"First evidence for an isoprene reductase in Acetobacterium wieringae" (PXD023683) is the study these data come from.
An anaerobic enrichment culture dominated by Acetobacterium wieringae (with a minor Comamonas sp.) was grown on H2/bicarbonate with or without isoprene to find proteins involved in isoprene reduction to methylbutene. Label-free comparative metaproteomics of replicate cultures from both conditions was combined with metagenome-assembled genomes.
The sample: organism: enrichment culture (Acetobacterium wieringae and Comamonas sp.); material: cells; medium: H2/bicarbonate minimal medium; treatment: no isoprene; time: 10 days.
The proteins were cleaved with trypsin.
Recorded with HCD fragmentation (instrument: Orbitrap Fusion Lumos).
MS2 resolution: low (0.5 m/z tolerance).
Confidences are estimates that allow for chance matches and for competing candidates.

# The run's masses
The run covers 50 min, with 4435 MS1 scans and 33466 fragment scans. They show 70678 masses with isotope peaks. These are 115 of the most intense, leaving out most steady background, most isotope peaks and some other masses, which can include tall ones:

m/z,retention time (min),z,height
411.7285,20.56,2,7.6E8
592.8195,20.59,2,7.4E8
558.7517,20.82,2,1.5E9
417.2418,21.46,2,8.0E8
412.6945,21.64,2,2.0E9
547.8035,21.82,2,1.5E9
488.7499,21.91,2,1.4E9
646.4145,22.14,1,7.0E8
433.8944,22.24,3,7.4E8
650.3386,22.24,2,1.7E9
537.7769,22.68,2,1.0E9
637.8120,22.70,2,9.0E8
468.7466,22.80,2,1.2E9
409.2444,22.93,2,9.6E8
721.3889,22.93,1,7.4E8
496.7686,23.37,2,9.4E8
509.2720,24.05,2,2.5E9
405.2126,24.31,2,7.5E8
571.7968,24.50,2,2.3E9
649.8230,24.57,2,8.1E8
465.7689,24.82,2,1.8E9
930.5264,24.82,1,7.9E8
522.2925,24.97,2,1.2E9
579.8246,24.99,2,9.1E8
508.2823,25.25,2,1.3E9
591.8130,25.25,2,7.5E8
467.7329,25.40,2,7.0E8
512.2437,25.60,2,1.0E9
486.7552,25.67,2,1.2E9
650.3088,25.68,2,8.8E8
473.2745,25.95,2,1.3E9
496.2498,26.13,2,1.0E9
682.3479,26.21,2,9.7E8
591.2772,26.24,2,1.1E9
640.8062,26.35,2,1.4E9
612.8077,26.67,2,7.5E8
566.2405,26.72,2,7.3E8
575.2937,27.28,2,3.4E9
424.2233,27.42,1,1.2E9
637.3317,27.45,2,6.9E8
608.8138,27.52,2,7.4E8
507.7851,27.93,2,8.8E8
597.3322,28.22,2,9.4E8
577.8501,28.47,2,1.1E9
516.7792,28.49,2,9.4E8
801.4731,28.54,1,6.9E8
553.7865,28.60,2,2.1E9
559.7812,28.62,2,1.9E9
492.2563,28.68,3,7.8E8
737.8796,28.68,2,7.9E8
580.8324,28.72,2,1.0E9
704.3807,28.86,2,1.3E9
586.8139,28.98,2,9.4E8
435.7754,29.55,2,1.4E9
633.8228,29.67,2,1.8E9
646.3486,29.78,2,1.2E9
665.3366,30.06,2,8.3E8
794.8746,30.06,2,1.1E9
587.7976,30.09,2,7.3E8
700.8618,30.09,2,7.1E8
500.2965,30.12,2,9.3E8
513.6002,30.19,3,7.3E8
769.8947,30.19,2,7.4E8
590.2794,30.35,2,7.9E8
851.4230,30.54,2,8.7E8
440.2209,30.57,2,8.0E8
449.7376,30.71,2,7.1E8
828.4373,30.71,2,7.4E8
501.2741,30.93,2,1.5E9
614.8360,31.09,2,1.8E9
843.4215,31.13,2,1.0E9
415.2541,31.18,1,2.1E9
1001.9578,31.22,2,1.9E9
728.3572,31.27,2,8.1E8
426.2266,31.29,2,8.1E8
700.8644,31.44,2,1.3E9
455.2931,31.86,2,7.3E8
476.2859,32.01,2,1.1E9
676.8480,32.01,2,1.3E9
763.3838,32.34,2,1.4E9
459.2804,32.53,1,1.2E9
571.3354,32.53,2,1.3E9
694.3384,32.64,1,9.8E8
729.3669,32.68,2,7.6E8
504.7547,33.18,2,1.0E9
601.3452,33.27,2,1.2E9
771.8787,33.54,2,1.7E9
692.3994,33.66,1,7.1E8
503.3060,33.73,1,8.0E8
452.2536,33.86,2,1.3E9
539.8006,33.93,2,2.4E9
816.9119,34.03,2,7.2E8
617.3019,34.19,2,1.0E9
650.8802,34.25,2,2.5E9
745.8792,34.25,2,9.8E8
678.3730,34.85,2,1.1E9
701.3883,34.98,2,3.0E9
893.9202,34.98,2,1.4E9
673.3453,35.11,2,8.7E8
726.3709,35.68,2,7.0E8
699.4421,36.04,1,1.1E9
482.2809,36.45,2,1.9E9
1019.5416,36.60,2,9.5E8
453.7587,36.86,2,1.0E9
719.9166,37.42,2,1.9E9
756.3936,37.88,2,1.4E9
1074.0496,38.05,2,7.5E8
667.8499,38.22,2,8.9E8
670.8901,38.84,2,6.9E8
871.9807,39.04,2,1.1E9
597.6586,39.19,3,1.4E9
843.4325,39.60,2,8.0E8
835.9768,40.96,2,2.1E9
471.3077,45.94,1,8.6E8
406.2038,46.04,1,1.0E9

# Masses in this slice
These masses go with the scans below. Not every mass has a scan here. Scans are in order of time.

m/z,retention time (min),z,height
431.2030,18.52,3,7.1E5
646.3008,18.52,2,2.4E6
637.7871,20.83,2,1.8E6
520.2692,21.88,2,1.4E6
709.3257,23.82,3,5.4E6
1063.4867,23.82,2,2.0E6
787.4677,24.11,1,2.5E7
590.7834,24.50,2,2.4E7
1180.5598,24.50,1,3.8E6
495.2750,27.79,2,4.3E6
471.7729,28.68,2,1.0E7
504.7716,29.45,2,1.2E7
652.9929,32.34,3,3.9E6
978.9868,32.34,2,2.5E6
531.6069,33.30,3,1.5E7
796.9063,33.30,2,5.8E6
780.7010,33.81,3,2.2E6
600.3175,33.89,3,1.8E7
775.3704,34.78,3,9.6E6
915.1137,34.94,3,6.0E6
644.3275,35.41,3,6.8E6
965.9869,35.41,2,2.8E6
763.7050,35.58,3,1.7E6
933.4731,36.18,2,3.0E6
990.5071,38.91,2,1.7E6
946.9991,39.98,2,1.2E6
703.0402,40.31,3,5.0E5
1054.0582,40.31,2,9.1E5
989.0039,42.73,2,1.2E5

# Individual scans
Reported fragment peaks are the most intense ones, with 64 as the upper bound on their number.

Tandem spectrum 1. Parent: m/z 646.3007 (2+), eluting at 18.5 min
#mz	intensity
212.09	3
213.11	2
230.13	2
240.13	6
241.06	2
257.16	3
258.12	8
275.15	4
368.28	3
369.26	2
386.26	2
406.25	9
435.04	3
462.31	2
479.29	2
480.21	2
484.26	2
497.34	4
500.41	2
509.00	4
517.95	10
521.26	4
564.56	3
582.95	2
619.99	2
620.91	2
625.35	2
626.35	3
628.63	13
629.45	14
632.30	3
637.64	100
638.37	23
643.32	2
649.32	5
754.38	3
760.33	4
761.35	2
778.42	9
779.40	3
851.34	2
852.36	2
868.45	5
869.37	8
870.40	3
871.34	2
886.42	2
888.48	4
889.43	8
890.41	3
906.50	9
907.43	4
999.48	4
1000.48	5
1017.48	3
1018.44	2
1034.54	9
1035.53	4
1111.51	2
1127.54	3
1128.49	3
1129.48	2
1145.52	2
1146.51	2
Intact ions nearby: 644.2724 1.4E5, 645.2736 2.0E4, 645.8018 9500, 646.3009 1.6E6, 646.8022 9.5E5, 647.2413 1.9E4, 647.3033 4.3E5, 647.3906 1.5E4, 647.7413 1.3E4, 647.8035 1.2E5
Candidate sequences:
  QEKQEQDMQK [0.99]
Peak annotations: 637.64 = precursor-H2O++, 517.95 = y8++, 906.50 = y7+, 406.25 = y3+, 1034.54 = y8+, 778.42 = y6+, 869.37 = b7-NH3+, 889.43 = y7-NH3+, 258.12 = b2+, 240.13 = b2-H2O+, 868.45 = b7-H2O+, 649.32 = y5+, 1000.48 = b8-NH3+, 521.26 = y4+, 1035.53 = y8+ isotope, 275.15 = y2+, 999.48 = b8-H2O+, 760.33 = y6-H2O+, 497.34 = b4-NH3+, 907.43 = y7+ isotope, 888.48 = y7-H2O+, 368.28 = b3-H2O+, 1128.49 = b9-NH3+, 1127.54 = b9-H2O+, 870.40 = b7-NH3+ isotope, 779.40 = y6+ isotope, 632.30 = y5-NH3+, 890.41 = y7-NH3+ isotope, 257.16 = y2-H2O+, 626.35 = b5-NH3+, 754.38 = b6-NH3+, 230.13 = a2+, 386.26 = b3+, 625.35 = b5-H2O+, 643.32 = b5+, 1129.48 = b9-NH3+ isotope, 886.42 = b7+

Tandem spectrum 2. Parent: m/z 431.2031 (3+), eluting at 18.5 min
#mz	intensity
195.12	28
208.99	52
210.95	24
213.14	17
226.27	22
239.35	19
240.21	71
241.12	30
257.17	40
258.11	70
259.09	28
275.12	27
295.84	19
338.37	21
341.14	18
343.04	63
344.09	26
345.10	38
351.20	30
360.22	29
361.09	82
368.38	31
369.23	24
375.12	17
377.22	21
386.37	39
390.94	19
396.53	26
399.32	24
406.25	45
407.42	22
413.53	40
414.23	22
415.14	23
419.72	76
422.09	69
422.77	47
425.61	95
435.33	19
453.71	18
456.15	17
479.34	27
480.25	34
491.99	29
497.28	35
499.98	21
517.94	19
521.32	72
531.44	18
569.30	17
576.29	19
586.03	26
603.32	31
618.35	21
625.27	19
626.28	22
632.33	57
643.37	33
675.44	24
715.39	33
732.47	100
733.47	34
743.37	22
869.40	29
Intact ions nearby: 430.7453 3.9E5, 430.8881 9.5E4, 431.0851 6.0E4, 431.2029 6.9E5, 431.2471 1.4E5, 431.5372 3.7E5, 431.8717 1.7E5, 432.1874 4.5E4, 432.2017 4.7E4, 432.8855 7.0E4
Same neutral mass as scan 1, at another charge and at about the same time. Shared peaks include scan 1's b2+, b5+, y2+, y3+, y4+ and y8++.
Candidate sequences:
  QEKQEQDMQK [0.99]
Peak annotations: 425.61 = precursor-H2O+++, 521.32 = y4+, 258.11 = b2+, 406.25 = y3+, 257.17 = y2-H2O+, 386.37 = b6++, 643.37 = b5+, 275.12 = y2+, 517.94 = y8++, 453.71 = y7++

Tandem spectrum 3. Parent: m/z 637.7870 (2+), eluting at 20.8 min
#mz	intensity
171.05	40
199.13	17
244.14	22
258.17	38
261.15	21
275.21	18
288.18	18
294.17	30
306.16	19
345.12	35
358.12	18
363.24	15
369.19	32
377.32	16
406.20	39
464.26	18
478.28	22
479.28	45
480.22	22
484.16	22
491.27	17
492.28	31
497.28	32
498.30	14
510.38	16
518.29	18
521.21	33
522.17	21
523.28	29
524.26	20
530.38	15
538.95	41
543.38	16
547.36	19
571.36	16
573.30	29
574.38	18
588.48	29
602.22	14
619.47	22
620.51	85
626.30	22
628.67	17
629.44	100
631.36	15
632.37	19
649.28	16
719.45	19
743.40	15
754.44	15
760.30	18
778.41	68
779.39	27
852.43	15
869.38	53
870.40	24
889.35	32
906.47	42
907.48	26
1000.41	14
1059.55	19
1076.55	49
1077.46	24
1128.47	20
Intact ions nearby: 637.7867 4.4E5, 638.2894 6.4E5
Against scan 1, this peptide measures about 17.03 Da lighter. The peaks in common include scan 1's y2+, y3+, y4+, y5+, y6+ and y7+. Shifted by that mass: that scan's b3+ to 369.19, b5+ to 626.30, b7+ to 869.38.
Candidate sequences:
  [-17.0265]-QEKQEQDMQK [0.99]
Peak annotations: 778.41 = y6+, 869.38 = b7+, 479.28 = b4-H2O+, 906.47 = y7+, 406.20 = y3+, 258.17 = y2-NH3+, 521.21 = y4+, 497.28 = b4+, 369.19 = b3+, 779.39 = y6+ isotope, 907.48 = y7+ isotope, 870.40 = b7+ isotope, 626.30 = b5+, 1128.47 = b9+, 275.21 = y2+, 628.67 = precursor-H2O++, 649.28 = y5+, 852.43 = b7-NH3+, 754.44 = b6+, 1000.41 = b8+, 498.30 = b4+ isotope

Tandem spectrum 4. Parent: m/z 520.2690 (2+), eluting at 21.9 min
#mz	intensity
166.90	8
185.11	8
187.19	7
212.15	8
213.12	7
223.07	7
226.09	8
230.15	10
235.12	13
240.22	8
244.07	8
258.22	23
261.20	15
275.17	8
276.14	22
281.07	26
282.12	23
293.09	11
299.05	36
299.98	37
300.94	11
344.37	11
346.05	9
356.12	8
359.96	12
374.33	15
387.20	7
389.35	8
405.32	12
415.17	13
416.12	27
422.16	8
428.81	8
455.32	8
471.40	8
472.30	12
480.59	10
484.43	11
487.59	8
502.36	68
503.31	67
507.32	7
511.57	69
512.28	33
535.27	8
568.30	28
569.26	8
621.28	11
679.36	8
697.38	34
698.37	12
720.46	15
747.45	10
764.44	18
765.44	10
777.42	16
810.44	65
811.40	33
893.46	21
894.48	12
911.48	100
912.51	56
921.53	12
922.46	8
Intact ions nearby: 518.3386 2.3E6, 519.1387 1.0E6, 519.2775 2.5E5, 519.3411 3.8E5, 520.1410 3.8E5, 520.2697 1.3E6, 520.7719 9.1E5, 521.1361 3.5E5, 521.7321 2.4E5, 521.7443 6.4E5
Candidate sequences:
  KTIEYEEK [0.99]
Peak annotations: 911.48 = y7+, 511.57 = precursor-H2O++, 810.44 = y6+, 912.51 = y7+ isotope, 697.38 = y5+, 811.40 = y6+ isotope, 568.30 = y4+, 258.22 = y2-H2O+, 276.14 = y2+, 893.46 = b7+, 764.44 = b6+, 698.37 = y5+ isotope, 405.32 = y3+, 472.30 = b4+, 765.44 = b6+ isotope, 230.15 = b2+, 747.45 = b6-NH3+, 455.32 = b4-NH3+, 569.26 = y4+ isotope, 212.15 = b2-H2O+, 679.36 = y5-H2O+, 387.20 = y3-H2O+

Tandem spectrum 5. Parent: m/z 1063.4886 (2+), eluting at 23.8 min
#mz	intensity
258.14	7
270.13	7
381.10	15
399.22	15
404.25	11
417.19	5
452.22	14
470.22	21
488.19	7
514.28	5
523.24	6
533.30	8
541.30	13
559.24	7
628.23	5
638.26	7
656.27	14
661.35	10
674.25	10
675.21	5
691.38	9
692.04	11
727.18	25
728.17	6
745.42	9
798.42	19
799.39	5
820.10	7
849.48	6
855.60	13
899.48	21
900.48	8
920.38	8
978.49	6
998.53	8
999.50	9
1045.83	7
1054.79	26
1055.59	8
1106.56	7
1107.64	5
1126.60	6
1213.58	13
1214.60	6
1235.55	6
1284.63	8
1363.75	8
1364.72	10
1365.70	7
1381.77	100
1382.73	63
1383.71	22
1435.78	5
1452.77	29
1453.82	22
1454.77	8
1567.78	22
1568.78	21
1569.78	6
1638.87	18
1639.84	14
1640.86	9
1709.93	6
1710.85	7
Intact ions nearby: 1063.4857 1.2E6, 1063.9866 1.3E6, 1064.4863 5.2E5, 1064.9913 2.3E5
Candidate sequences:
  EGTEAADAPASQVTHQEGAQ[+0.9840]K [0.95]
Peak annotations: 1381.77 = y13+, 1382.73 = y13+ isotope, 1452.77 = y14+, 1054.79 = precursor-H2O++, 727.18 = y14++ or b8-H2O+, 1567.78 = y15+, 1453.82 = y14+ isotope, 899.48 = y8+, 1568.78 = y15+ isotope, 470.22 = b5-H2O+, 798.42 = y7+, 1638.87 = y16+, 399.22 = b4-H2O+, 656.27 = b7-H2O+, 1639.84 = y16+ isotope, 855.60 = y17++, 1213.58 = y11+, 541.30 = b6-H2O+, 404.25 = y4+, 674.25 = b7+, 661.35 = y6+, 1364.72 = y13-NH3+, 745.42 = b8+, 691.38 = y13++, 1363.75 = y13-H2O+, 533.30 = y5+, 998.53 = y9+, 900.48 = y8+ isotope, 1284.63 = y12+, 559.24 = b6+, 270.13 = b3-H2O+, 1710.85 = y17+ isotope, 820.10 = y16++, 1365.70 = y13-NH3+ isotope, 258.14 = y2-H2O+, 488.19 = b5+, 1126.60 = y10+, 1709.93 = y17+, 1214.60 = y11+ isotope, 675.21 = b7+ isotope, 417.19 = b4+, 799.39 = y7+ isotope, 1435.78 = y14-NH3+

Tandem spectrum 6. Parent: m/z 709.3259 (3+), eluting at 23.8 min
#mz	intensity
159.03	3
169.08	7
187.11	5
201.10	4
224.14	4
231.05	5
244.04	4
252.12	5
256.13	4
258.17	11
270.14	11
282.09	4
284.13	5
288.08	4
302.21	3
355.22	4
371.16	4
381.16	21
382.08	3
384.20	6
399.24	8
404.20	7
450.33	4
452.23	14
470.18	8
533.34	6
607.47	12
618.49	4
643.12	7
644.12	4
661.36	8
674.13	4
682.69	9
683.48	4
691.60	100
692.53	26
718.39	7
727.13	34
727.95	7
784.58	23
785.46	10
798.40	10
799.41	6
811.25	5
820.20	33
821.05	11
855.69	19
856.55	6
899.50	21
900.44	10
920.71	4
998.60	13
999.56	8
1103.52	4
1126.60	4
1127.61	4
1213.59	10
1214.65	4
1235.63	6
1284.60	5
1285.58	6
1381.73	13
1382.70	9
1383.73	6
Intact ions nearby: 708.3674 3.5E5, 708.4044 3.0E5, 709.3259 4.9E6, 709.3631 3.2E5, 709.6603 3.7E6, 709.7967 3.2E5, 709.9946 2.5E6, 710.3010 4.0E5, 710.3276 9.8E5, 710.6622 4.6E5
The same neutral mass as scan 5, at another charge and at about the same time. The peaks in common include scan 5's y9+, y10+, y11+, y12+, y13+, y13++, y16++ and y17++.
Candidate sequences:
  EGTEAADAPASQVTHQEGAQ[+0.9840]K [0.95]
Peak annotations: 691.60 = y13++, 727.13 = y14++, 820.20 = y16++, 784.58 = y15++, 899.50 = y8+, 855.69 = y17++, 998.60 = y9+, 1381.73 = y13+, 607.47 = y11++, 258.17 = y2-H2O+, 270.14 = b3-H2O+, 798.40 = y7+, 900.44 = y8+ isotope, 1213.59 = y11+, 1382.70 = y13+ isotope, 999.56 = y9+ isotope, 399.24 = b4-H2O+, 661.36 = y6+, 470.18 = b5-H2O+, 404.20 = y4+, 169.08 = b2-H2O+, 799.41 = y7+ isotope, 533.34 = y5+, 1284.60 = y12+, 187.11 = b2+, 1214.65 = y11+ isotope, 288.08 = b3+, 1126.60 = y10+, 450.33 = y8++, 159.03 = a2+

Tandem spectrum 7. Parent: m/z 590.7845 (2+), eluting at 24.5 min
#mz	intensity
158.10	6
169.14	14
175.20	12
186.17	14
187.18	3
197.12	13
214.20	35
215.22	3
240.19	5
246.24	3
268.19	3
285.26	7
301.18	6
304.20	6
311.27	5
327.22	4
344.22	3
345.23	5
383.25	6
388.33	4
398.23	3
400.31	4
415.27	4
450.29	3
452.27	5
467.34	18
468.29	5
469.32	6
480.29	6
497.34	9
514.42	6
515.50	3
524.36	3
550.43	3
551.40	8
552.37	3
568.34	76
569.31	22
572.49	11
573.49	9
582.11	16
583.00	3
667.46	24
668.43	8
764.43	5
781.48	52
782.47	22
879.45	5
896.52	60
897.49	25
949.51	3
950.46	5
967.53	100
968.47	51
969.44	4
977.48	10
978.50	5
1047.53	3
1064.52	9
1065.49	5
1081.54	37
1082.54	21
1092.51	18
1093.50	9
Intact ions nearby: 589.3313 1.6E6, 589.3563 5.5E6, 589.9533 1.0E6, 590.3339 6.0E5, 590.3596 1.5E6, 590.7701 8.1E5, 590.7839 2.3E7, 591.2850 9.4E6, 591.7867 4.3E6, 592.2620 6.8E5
Candidate sequences:
  VNADNVTYER [0.99]
Peak annotations: 967.53 = y8+, 568.34 = y4+, 896.52 = y7+, 781.48 = y6+, 968.47 = y8+ isotope, 1081.54 = y9+, 214.20 = b2+, 897.49 = y7+ isotope, 667.46 = y5+, 782.47 = y6+ isotope, 569.31 = y4+ isotope, 1082.54 = y9+ isotope, 467.34 = y3+, 582.11 = precursor-H2O++, 186.17 = a2+, 197.12 = b2-NH3+, 175.20 = y1+, 1064.52 = y9-NH3+, 497.34 = b5-NH3+, 551.40 = y4-NH3+, 668.43 = y5+ isotope, 285.26 = b3+, 158.10 = y1-NH3+, 514.42 = b5+, 383.25 = b4-NH3+, 304.20 = y2+, 1065.49 = y9-NH3+ isotope, 879.45 = y7-NH3+, 764.43 = y6-NH3+, 950.46 = y8-NH3+, 468.29 = y3+ isotope, 400.31 = b4+, 550.43 = y4-H2O+, 268.19 = b3-NH3+, 949.51 = y8-H2O+, 552.37 = y4-NH3+ isotope, 450.29 = y3-NH3+

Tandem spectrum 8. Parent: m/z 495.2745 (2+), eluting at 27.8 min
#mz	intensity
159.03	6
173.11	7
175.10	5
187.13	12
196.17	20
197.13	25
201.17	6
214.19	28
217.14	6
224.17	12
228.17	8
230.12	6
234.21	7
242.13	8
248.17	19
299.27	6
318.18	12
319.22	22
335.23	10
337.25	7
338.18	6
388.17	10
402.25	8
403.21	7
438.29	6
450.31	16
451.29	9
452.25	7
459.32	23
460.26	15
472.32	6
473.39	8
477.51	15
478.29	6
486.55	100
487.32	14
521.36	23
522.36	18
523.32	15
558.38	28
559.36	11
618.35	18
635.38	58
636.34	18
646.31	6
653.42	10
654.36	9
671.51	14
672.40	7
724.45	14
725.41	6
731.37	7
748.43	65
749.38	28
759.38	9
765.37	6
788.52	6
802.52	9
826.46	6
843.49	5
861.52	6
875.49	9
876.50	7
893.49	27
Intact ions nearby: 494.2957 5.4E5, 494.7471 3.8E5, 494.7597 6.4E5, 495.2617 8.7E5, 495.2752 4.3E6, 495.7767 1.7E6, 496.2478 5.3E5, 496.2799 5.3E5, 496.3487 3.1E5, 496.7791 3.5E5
Candidate sequences:
  QIINAMATK [0.99]
Peak annotations: 486.55 = precursor-H2O++, 748.43 = y7+, 635.38 = y6+, 214.19 = a2+, 749.38 = y7+ isotope, 521.36 = y5+, 319.22 = y3+, 248.17 = y2+, 636.34 = y6+ isotope, 618.35 = y6-NH3+, 450.31 = y4+, 724.45 = b7-H2O+, 671.51 = b6+, 318.18 = y6++, 224.17 = b2-H2O+, 653.42 = b6-H2O+, 242.13 = b2+, 337.25 = b3-H2O+, 731.37 = y7-NH3+, 672.40 = b6+ isotope, 230.12 = y2-H2O+, 861.52 = y8+, 826.46 = b8-NH3+

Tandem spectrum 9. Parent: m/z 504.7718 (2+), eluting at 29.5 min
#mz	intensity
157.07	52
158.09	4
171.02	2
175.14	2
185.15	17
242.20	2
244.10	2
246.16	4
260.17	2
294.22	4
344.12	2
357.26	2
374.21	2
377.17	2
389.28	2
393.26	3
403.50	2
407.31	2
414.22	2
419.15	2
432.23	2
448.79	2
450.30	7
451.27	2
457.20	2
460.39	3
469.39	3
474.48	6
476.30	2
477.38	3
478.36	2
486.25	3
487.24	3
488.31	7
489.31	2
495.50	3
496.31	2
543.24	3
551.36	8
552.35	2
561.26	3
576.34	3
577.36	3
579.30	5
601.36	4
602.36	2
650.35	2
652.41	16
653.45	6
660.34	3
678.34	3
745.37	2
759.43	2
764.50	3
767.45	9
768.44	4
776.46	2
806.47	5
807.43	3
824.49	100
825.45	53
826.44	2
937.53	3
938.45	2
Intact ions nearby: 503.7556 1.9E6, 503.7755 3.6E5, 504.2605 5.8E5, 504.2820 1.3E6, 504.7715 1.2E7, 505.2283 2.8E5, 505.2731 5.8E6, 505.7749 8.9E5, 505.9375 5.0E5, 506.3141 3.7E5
Candidate sequences:
  ALGDTTGFVK [0.99]
Peak annotations: 824.49 = y8+, 825.45 = y8+ isotope, 157.07 = a2+, 185.15 = b2+, 652.41 = y6+, 767.45 = y7+, 551.36 = y5+, 450.30 = y4+, 653.45 = y6+ isotope, 806.47 = y8-H2O+, 246.16 = y2+, 768.44 = y7+ isotope, 937.53 = y9+, 393.26 = y3+, 552.35 = y5+ isotope, 938.45 = y9+ isotope, 357.26 = b4+, 451.27 = y4+ isotope, 745.37 = b8-H2O+, 242.20 = b3+

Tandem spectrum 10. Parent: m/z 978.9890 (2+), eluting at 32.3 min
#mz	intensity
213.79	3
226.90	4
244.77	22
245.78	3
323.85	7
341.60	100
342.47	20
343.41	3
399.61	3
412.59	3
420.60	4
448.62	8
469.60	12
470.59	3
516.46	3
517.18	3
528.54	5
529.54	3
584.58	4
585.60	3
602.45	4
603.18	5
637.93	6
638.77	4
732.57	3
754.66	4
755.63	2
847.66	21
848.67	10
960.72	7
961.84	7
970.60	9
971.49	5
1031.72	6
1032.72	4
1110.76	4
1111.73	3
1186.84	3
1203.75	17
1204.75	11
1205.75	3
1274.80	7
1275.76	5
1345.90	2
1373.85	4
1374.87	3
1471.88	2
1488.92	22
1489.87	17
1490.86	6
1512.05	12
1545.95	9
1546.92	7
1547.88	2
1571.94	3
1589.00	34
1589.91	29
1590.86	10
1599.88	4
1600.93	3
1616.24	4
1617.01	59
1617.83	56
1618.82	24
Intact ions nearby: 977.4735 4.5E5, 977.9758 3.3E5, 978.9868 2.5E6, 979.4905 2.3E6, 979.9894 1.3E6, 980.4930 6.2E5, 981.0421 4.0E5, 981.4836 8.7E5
Candidate sequences:
  RLEEGFDIAGN[+0.9840]AVDGAPPK [0.95]
Peak annotations: 341.60 = y3+, 1617.01 = b16+, 1617.83 = b16+ isotope, 1589.00 = a16+, 1488.92 = b14+, 847.66 = b7+, 1489.87 = b14+ isotope, 1203.75 = b11+, 469.60 = y5+, 1204.75 = b11+ isotope, 848.67 = b7+ isotope, 1545.95 = b15+, 960.72 = b8+, 1274.80 = b12+, 1546.92 = b15+ isotope, 1031.72 = b9+, 1275.76 = b12+ isotope, 528.54 = b4+, 584.58 = y6+, 1110.76 = y12+, 754.66 = y8+, 1599.88 = b16-NH3+, 1373.85 = b13+, 1032.72 = b9+ isotope, 470.59 = y5+ isotope, 412.59 = y4+, 1374.87 = b13+ isotope, 1186.84 = b11-NH3+, 732.57 = b6+, 1600.93 = b16-NH3+ isotope, 1111.73 = y12+ isotope, 1345.90 = a13+, 755.63 = y8+ isotope, 1471.88 = b14-NH3+

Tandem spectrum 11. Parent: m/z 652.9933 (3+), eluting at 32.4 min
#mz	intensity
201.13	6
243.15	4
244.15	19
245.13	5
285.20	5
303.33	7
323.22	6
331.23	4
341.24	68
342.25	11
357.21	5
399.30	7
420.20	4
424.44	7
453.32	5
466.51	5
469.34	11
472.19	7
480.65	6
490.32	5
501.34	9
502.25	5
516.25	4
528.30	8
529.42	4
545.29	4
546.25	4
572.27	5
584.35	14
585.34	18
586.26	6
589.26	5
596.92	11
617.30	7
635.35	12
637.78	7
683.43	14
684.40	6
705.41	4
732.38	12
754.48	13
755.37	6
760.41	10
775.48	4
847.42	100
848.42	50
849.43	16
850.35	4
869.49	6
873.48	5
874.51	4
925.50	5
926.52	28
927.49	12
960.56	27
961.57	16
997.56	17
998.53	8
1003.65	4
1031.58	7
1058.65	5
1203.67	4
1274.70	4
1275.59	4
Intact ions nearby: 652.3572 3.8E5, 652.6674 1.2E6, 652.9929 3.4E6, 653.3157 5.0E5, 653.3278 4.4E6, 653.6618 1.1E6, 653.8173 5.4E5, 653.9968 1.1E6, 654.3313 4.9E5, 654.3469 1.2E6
The same neutral mass as scan 10, at another charge and at about the same time. Shared peaks include that scan's b8+, b9+, b11+, b12+, y3+, y5+, y6+ and y8+.
Candidate sequences:
  RLEEGFDIAGN[+0.9840]AVDGAPPK [0.95]
Peak annotations: 847.42 = b7+, 341.24 = y3+, 848.42 = b7+ isotope, 926.52 = y10+, 960.56 = b8+, 244.15 = y2+, 585.34 = b5+, 997.56 = y11+, 961.57 = b8+ isotope, 584.35 = y6+, 683.43 = y7+, 754.48 = y8+, 927.49 = y10+ isotope, 732.38 = b6+, 469.34 = y5+, 528.30 = b4+, 998.53 = y11+ isotope, 1031.58 = b9+, 399.30 = b3+, 424.44 = b7++, 637.78 = b12++, 586.26 = b5+ isotope, 869.49 = y9+, 323.22 = y3-H2O+, 755.37 = y8+ isotope, 684.40 = y7+ isotope, 490.32 = y11-H2O++, 1203.67 = b11+, 1274.70 = b12+, 516.25 = b9++

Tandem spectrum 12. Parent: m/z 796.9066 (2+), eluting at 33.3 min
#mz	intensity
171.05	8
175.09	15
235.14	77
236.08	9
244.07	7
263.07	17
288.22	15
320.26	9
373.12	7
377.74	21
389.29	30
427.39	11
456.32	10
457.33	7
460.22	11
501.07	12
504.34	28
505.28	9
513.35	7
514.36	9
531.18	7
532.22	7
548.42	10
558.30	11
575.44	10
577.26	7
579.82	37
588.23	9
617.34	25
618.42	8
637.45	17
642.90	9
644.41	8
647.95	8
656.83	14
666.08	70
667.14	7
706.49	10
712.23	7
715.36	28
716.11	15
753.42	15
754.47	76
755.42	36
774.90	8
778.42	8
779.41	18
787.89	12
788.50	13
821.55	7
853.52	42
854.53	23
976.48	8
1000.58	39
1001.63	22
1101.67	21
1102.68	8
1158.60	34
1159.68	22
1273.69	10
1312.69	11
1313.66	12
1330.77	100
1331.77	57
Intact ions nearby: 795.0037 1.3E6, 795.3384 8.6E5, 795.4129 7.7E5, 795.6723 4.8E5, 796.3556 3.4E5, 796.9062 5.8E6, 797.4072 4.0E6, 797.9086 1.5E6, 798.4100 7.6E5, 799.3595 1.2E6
Candidate sequences:
  YVGDGTFVHIDTIR [0.99]
Peak annotations: 1330.77 = y12+, 235.14 = a2+, 754.47 = y6+, 666.08 = y12++, 1331.77 = y12+ isotope, 853.52 = y7+, 1000.58 = y8+, 579.82 = y10++, 755.42 = y6+ isotope, 1158.60 = y10+, 389.29 = y3+, 715.36 = y13++, 504.34 = y4+, 617.34 = y5+, 854.53 = y7+ isotope, 1159.68 = y10+ isotope, 1001.63 = y8+ isotope, 1101.67 = y9+, 637.45 = y11++, 263.07 = b2+, 288.22 = y2+, 175.09 = y1+, 787.89 = precursor-H2O++, 1313.66 = y12-NH3+, 501.07 = y8++, 1312.69 = y12-H2O+, 427.39 = y7++, 1273.69 = y11+, 505.28 = y4+ isotope, 320.26 = b3+, 976.48 = b9+, 618.42 = y5+ isotope, 1102.68 = y9+ isotope, 821.55 = b8-H2O+

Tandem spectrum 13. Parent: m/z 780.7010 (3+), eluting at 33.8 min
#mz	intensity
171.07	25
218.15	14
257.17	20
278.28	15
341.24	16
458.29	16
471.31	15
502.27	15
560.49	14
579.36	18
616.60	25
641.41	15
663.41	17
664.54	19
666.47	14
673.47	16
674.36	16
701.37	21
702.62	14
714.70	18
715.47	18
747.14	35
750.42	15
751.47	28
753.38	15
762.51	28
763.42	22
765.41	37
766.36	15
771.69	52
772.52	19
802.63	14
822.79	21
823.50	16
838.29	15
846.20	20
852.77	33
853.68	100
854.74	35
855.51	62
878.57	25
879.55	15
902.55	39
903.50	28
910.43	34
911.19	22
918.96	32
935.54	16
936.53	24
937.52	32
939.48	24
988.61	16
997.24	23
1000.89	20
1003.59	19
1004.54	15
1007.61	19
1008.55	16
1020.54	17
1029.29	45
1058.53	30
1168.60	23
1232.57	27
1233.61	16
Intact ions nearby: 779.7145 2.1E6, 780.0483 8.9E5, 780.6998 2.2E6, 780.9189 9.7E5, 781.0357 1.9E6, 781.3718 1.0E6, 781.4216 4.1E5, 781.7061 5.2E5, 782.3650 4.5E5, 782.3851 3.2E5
Candidate sequences:
  GLLGYQSEFINDTHGEGTM[+15.9949]VR [0.99]
Peak annotations: 1029.29 = y18++, 902.55 = y8+, 765.41 = y7+, 747.14 = y13++, 918.96 = y16++, 903.50 = y8+ isotope, 1232.57 = y11+, 171.07 = b2+, 701.37 = b7-H2O+, 257.17 = y2-NH3+, 1000.89 = y17++, 1003.59 = y9+, 579.36 = y5+, 673.47 = y12++, 1233.61 = y11+ isotope, 341.24 = b4+, 766.36 = y7+ isotope, 502.27 = y9++, 1004.54 = y9+ isotope

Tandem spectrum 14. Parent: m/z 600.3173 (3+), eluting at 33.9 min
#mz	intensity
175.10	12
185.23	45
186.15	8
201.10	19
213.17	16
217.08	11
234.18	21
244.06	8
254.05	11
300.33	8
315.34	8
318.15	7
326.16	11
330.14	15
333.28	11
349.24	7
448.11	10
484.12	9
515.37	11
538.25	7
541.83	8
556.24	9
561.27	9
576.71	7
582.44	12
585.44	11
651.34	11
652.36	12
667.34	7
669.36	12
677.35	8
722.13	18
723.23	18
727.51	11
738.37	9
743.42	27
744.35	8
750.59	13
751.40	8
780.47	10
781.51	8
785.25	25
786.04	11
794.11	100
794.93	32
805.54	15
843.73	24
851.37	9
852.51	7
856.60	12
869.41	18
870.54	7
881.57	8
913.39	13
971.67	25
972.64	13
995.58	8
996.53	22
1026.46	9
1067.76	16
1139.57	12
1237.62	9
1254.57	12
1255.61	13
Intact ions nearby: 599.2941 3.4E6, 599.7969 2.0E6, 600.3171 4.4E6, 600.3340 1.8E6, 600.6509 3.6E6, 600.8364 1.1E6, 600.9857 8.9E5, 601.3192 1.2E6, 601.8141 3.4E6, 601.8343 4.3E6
Candidate sequences:
  IVSGGTDNHLMLLDVSK [0.99]
Peak annotations: 794.11 = y15++, 185.23 = a2+, 843.73 = y16++, 234.18 = y2+, 722.13 = y13++, 213.17 = b2+, 805.54 = y7+, 750.59 = y14++, 515.37 = b6+, 585.44 = y10++, 333.28 = y3+, 217.08 = y2-NH3+, 448.11 = y4+, 561.27 = y5+, 300.33 = b3+, 881.57 = b9+, 667.34 = b13-H2O++

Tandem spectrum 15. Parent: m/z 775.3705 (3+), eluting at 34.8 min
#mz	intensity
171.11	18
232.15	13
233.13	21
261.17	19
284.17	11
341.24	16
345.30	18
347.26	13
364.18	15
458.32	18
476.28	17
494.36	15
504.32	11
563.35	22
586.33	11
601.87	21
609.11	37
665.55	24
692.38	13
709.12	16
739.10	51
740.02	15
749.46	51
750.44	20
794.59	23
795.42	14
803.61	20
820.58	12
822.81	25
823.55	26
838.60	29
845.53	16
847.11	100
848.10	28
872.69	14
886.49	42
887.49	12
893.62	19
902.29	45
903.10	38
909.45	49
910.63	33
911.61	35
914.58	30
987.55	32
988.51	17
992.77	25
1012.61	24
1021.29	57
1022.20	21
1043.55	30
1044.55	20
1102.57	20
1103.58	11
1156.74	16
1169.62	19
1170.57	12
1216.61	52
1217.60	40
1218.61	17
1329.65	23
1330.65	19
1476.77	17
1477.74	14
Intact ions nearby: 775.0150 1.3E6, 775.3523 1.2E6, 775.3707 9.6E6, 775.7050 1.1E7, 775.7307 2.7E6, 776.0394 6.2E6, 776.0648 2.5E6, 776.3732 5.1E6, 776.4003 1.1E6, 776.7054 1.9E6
Compared with scan 13, the neutral mass is about 15.99 Da lighter. The peaks in common include scan 13's b2+ and b4+. Shifted by that mass, divided by the ion's charge: scan 13's y5+ to 563.35, y7+ to 749.46, y8+ to 886.49, y9+ to 987.55, y9++ to 494.36.
Candidate sequences:
  GLLGYQSEFINDTHGEGTMVR [0.99]
Peak annotations: 847.11 = y15++, 1021.29 = y18++, 1216.61 = y11+, 739.10 = y13++, 749.46 = y7+, 886.49 = y8+, 1217.60 = y11+ isotope, 609.11 = y11++, 987.55 = y9+, 992.77 = y17++, 665.55 = y12++, 1329.65 = y12+, 794.59 = y14-H2O++, 563.35 = y5+, 803.61 = y14++, 1102.57 = y10+, 750.44 = y7+ isotope, 1330.65 = y12+ isotope, 171.11 = b2+, 988.51 = y9+ isotope, 1476.77 = y13+, 341.24 = b4+, 494.36 = y9++, 872.69 = b16-H2O++, 1477.74 = y13+ isotope, 692.38 = y6+, 887.49 = y8+ isotope, 284.17 = b3+, 1103.58 = y10+ isotope, 504.32 = b5+

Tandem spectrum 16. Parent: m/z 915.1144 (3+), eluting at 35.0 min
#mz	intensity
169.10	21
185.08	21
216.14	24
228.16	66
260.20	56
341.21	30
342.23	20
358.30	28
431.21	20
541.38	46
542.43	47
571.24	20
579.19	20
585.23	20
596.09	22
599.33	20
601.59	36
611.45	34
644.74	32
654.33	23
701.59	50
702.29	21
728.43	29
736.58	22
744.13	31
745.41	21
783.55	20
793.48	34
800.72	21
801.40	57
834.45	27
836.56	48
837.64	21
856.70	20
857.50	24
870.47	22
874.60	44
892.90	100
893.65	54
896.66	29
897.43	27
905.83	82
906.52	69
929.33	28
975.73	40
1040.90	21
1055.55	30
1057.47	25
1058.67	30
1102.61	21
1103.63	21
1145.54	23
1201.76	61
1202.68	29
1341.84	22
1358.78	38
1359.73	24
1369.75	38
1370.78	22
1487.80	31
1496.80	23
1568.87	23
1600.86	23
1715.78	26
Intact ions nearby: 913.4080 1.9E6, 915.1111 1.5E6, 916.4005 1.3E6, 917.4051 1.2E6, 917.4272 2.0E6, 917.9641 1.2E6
Candidate sequences: no confident match

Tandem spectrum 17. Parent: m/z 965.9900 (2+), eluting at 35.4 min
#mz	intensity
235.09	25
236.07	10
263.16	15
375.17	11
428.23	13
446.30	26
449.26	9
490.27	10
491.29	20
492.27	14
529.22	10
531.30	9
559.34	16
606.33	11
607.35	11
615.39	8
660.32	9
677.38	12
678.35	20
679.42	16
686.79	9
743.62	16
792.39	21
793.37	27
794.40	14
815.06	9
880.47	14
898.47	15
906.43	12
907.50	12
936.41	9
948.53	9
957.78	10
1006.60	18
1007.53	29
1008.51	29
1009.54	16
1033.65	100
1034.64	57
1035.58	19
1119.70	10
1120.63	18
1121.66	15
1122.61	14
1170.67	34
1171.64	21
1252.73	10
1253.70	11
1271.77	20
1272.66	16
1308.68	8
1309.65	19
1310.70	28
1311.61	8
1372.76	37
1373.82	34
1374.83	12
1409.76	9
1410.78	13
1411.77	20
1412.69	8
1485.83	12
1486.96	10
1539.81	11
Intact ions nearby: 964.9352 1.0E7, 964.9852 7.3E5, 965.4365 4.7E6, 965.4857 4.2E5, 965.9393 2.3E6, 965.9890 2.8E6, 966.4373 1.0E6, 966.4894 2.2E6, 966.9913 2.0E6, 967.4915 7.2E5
Candidate sequences:
  TSDAAITTHPAVFEAMIR [0.90]
Peak annotations: 1033.65 = y9+, 1034.64 = y9+ isotope, 1372.76 = y12+, 1170.67 = y10+, 1373.82 = y12+ isotope, 446.30 = b5+, 1171.64 = y10+ isotope, 1271.77 = y11+, 743.62 = y13++, 559.34 = b6+, 1272.66 = y11+ isotope, 898.47 = b9+, 880.47 = b9-H2O+, 428.23 = b5-H2O+, 1485.83 = y13+, 375.17 = b4+, 1253.70 = y11-H2O+, 490.27 = y4+, 1486.96 = y13+ isotope, 531.30 = a6+, 660.32 = b7+

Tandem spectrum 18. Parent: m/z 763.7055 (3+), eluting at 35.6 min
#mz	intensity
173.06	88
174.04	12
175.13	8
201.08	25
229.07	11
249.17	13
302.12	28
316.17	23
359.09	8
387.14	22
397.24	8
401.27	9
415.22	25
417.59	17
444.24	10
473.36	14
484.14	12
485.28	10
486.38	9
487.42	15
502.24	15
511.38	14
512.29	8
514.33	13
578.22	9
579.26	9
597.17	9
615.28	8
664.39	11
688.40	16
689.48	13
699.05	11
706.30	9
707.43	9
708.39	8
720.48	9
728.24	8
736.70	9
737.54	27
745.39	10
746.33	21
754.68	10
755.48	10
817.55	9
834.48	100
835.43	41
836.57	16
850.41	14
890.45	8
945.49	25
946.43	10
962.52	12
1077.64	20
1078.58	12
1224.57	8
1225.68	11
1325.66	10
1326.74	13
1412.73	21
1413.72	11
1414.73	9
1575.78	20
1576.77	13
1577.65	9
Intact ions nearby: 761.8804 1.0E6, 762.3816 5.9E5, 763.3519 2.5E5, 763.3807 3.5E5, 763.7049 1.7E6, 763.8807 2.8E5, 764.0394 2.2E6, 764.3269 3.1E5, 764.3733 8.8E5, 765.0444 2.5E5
Candidate sequences:
  SIDADIVYSTFDQPPENHIK [0.99]
Peak annotations: 834.48 = y7+, 173.06 = a2+, 835.43 = y7+ isotope, 737.54 = y6+, 945.49 = y8-NH3+, 201.08 = b2+, 316.17 = b3+, 387.14 = b4+, 1412.73 = y12+, 1575.78 = y13+, 1077.64 = y9+, 502.24 = b5+, 511.38 = y4+, 1576.77 = y13+ isotope, 484.14 = b5-H2O+, 962.52 = y8+, 1078.58 = y9+ isotope, 1413.72 = y12+ isotope, 664.39 = b12++, 946.43 = y8-NH3+ isotope, 1325.66 = y11+, 397.24 = y3+, 1224.57 = y10+, 615.28 = b6+, 728.24 = b13++, 359.09 = a4+

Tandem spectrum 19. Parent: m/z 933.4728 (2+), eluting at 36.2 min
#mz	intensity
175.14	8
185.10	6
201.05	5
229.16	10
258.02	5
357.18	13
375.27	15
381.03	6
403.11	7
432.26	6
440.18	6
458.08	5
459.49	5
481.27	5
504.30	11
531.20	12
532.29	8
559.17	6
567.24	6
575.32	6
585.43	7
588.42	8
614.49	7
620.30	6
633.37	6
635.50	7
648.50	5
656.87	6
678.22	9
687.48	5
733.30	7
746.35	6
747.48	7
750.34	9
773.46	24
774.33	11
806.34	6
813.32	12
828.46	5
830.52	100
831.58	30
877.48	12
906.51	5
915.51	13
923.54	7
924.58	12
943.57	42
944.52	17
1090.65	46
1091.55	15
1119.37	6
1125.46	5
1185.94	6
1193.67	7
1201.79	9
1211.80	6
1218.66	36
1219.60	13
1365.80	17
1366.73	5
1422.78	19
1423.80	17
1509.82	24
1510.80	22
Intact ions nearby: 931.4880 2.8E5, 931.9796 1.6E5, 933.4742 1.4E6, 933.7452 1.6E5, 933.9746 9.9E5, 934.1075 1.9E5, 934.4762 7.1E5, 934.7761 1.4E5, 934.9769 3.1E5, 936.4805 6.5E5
Candidate sequences:
  VEQSGFQFIGPTAESIR [0.99]
Peak annotations: 830.52 = y8+, 1090.65 = y10+, 943.57 = y9+, 1218.66 = y11+, 831.58 = y8+ isotope, 1509.82 = y14+, 773.46 = y7+, 1510.80 = y14+ isotope, 1422.78 = y13+, 944.52 = y9+ isotope, 1365.80 = y12+, 1423.80 = y13+ isotope, 1091.55 = y10+ isotope, 375.27 = y3+, 1219.60 = y11+ isotope, 357.18 = b3+, 924.58 = precursor-H2O++, 774.33 = y7+ isotope, 504.30 = y4+, 229.16 = b2+, 175.14 = y1+, 923.54 = b8+, 620.30 = a6+, 575.32 = y5+, 648.50 = b6+, 1366.73 = y12+ isotope, 906.51 = b8-NH3+, 201.05 = a2+

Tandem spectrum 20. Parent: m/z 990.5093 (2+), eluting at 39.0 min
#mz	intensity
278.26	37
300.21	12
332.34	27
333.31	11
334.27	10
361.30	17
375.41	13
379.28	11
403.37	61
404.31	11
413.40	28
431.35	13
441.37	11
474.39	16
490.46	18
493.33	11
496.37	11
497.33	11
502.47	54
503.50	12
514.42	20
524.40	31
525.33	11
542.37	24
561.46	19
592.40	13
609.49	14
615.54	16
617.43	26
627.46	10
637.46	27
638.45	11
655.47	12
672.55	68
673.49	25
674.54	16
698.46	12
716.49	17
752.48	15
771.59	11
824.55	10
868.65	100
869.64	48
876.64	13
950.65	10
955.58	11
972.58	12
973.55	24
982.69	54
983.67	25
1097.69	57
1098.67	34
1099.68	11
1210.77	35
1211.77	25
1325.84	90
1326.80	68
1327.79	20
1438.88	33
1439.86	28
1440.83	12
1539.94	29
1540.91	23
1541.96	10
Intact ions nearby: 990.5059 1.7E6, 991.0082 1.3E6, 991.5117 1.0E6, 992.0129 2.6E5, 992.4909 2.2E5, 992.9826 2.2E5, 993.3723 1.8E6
Candidate sequences:
  GGYYTIDLDNPVGLVAGQK [0.99]
Peak annotations: 868.65 = y9+, 1325.84 = y13+, 672.55 = y7+, 1326.80 = y13+ isotope, 403.37 = y4+, 1097.69 = y11+, 982.69 = y10+, 502.47 = y5+, 869.64 = y9+ isotope, 278.26 = b3+, 1210.77 = y12+, 1098.67 = y11+ isotope, 1438.88 = y14+, 524.40 = b5-H2O+, 1539.94 = y15+, 413.40 = a4+, 1439.86 = y14+ isotope, 332.34 = y3+, 637.46 = b6-H2O+, 1211.77 = y12+ isotope, 673.49 = y7+ isotope, 983.67 = y10+ isotope, 542.37 = b5+, 1540.91 = y15+ isotope, 514.42 = a5+, 615.54 = y6+, 752.48 = b7-H2O+, 503.50 = y5+ isotope, 655.47 = b6+, 638.45 = b6-H2O+ isotope, 441.37 = b4+, 404.31 = y4+ isotope, 525.33 = b5-H2O+ isotope, 771.59 = y8+, 627.46 = a6+

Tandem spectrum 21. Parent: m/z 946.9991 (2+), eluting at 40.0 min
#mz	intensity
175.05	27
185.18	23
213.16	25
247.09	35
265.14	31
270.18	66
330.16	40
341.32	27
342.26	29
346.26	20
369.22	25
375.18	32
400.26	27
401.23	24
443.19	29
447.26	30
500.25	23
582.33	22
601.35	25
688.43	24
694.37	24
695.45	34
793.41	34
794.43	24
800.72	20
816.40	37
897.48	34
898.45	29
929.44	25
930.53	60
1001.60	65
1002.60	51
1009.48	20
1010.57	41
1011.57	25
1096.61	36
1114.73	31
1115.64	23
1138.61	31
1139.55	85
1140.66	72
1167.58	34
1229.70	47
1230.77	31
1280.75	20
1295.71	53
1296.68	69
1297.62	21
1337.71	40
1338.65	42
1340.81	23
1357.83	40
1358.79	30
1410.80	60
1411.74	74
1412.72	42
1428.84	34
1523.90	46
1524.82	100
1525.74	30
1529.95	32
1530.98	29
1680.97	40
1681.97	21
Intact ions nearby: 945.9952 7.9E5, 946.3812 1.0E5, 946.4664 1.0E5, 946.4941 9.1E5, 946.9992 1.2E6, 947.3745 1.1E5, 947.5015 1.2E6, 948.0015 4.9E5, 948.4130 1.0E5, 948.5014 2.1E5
Candidate sequences:
  YTVTAQDIANGASLILDK [0.99]
Peak annotations: 1001.60 = y10+, 930.53 = y9+, 1002.60 = y10+ isotope, 1229.70 = y12+, 1357.83 = y13+, 816.40 = y8+, 247.09 = b2-H2O+, 1428.84 = y14+, 1529.95 = y15+, 375.18 = y3+, 1114.73 = y11+, 1230.77 = y12+ isotope, 265.14 = b2+, 447.26 = b4-H2O+, 1358.79 = y13+ isotope, 1530.98 = y15+ isotope, 601.35 = y5+, 688.43 = y6+, 1340.81 = y13-NH3+, 1115.64 = y11+ isotope, 346.26 = b3-H2O+

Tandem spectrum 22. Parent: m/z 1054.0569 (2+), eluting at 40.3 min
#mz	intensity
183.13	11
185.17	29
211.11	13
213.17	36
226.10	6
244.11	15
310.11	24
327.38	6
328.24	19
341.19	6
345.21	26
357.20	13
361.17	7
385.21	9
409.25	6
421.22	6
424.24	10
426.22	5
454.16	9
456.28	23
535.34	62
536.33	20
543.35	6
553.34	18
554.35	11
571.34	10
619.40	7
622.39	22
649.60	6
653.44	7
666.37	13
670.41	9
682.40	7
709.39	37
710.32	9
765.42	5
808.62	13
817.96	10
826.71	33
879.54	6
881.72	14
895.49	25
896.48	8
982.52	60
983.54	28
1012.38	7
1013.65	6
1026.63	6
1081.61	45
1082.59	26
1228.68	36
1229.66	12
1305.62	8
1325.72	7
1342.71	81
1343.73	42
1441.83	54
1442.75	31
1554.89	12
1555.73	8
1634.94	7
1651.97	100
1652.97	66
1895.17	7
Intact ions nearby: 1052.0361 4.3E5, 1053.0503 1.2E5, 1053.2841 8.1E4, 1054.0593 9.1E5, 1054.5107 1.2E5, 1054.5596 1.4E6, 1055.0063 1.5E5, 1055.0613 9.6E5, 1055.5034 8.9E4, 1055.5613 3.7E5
Candidate sequences:
  VIDQPIVNFVSSVSSPQYK [0.99]
Peak annotations: 1651.97 = y15+, 1342.71 = y12+, 1652.97 = y15+ isotope, 535.34 = y4+, 982.52 = y9+, 1441.83 = y13+, 1081.61 = y10+, 1343.73 = y12+ isotope, 709.39 = y6+, 1228.68 = y11+, 213.17 = b2+, 826.71 = y15++, 1442.75 = y13+ isotope, 185.17 = a2+, 983.54 = y9+ isotope, 1082.59 = y10+ isotope, 895.49 = y8+, 310.11 = y2+ or b3-H2O+, 456.28 = b4+, 622.39 = y5+, 328.24 = b3+, 553.34 = b5+, 881.72 = y16-H2O++, 666.37 = b6+, 808.62 = y7+, 1554.89 = y14+, 1229.66 = y11+ isotope, 710.32 = y6+ isotope, 1555.73 = y14+ isotope, 896.48 = y8+ isotope, 1895.17 = y17+, 1634.94 = y15-NH3+, 1325.72 = y12-NH3+, 649.60 = b6-NH3+, 421.22 = y3-NH3+, 1026.63 = b9+, 879.54 = b8+, 765.42 = b7+

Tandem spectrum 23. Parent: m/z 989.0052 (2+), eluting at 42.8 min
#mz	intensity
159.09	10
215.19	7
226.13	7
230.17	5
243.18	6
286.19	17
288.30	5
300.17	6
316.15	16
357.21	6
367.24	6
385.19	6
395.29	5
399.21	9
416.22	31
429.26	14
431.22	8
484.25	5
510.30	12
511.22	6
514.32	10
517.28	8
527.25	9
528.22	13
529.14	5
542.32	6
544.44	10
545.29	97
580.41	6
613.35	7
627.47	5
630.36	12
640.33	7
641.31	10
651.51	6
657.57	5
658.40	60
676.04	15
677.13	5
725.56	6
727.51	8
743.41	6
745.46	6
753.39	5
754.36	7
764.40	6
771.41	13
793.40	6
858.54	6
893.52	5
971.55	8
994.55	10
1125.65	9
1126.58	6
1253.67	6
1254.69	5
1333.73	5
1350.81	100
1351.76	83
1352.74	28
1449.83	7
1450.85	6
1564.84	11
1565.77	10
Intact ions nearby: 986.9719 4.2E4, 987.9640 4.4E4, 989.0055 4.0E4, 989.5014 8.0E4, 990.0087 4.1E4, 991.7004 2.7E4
Candidate sequences:
  EIGLDVPQMTELAYELR [0.99]
Peak annotations: 1350.81 = y11+, 1351.76 = y11+ isotope, 676.04 = y11++, 528.22 = b5+, 510.30 = b5-H2O+, 1564.84 = y13+, 994.55 = y8+, 1565.77 = y13+ isotope, 399.21 = y3-H2O+, 1125.65 = y9+, 215.19 = a2+, 1449.83 = y12+, 226.13 = b2-NH3+, 725.56 = y12++, 1450.85 = y12+ isotope, 300.17 = b3+, 1253.67 = y10+, 1126.58 = y9+ isotope, 651.51 = y5+, 764.40 = y6+, 243.18 = b2+, 580.41 = y4+, 529.14 = b5+ isotope, 893.52 = y7+, 395.29 = b4-H2O+, 288.30 = y2+, 1333.73 = y11-NH3+, 1254.69 = y10+ isotope

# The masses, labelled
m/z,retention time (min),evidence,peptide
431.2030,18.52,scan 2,QEKQEQDMQK
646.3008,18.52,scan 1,QEKQEQDMQK
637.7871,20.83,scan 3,[-17.0265]-QEKQEQDMQK
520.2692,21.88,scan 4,KTIEYEEK
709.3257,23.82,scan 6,EGTEAADAPASQVTHQEGAQ[+0.9840]K
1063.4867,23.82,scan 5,EGTEAADAPASQVTHQEGAQ[+0.9840]K
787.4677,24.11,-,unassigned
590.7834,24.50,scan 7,VNADNVTYER
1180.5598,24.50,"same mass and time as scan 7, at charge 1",VNADNVTYER
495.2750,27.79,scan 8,QIINAMATK
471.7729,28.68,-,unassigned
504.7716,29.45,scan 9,ALGDTTGFVK
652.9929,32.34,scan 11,RLEEGFDIAGN[+0.9840]AVDGAPPK
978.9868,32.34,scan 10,RLEEGFDIAGN[+0.9840]AVDGAPPK
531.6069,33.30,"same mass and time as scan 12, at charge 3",YVGDGTFVHIDTIR
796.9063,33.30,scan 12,YVGDGTFVHIDTIR
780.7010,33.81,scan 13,GLLGYQSEFINDTHGEGTM[+15.9949]VR
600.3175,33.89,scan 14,IVSGGTDNHLMLLDVSK
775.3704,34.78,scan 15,GLLGYQSEFINDTHGEGTMVR
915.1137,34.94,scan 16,unassigned
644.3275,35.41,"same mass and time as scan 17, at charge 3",TSDAAITTHPAVFEAMIR
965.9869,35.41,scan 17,TSDAAITTHPAVFEAMIR
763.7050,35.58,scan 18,SIDADIVYSTFDQPPENHIK
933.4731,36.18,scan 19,VEQSGFQFIGPTAESIR
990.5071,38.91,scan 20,GGYYTIDLDNPVGLVAGQK
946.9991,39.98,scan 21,YTVTAQDIANGASLILDK
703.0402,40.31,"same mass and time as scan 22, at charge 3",VIDQPIVNFVSSVSSPQYK
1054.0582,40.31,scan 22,VIDQPIVNFVSSVSSPQYK
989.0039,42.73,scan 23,EIGLDVPQMTELAYELR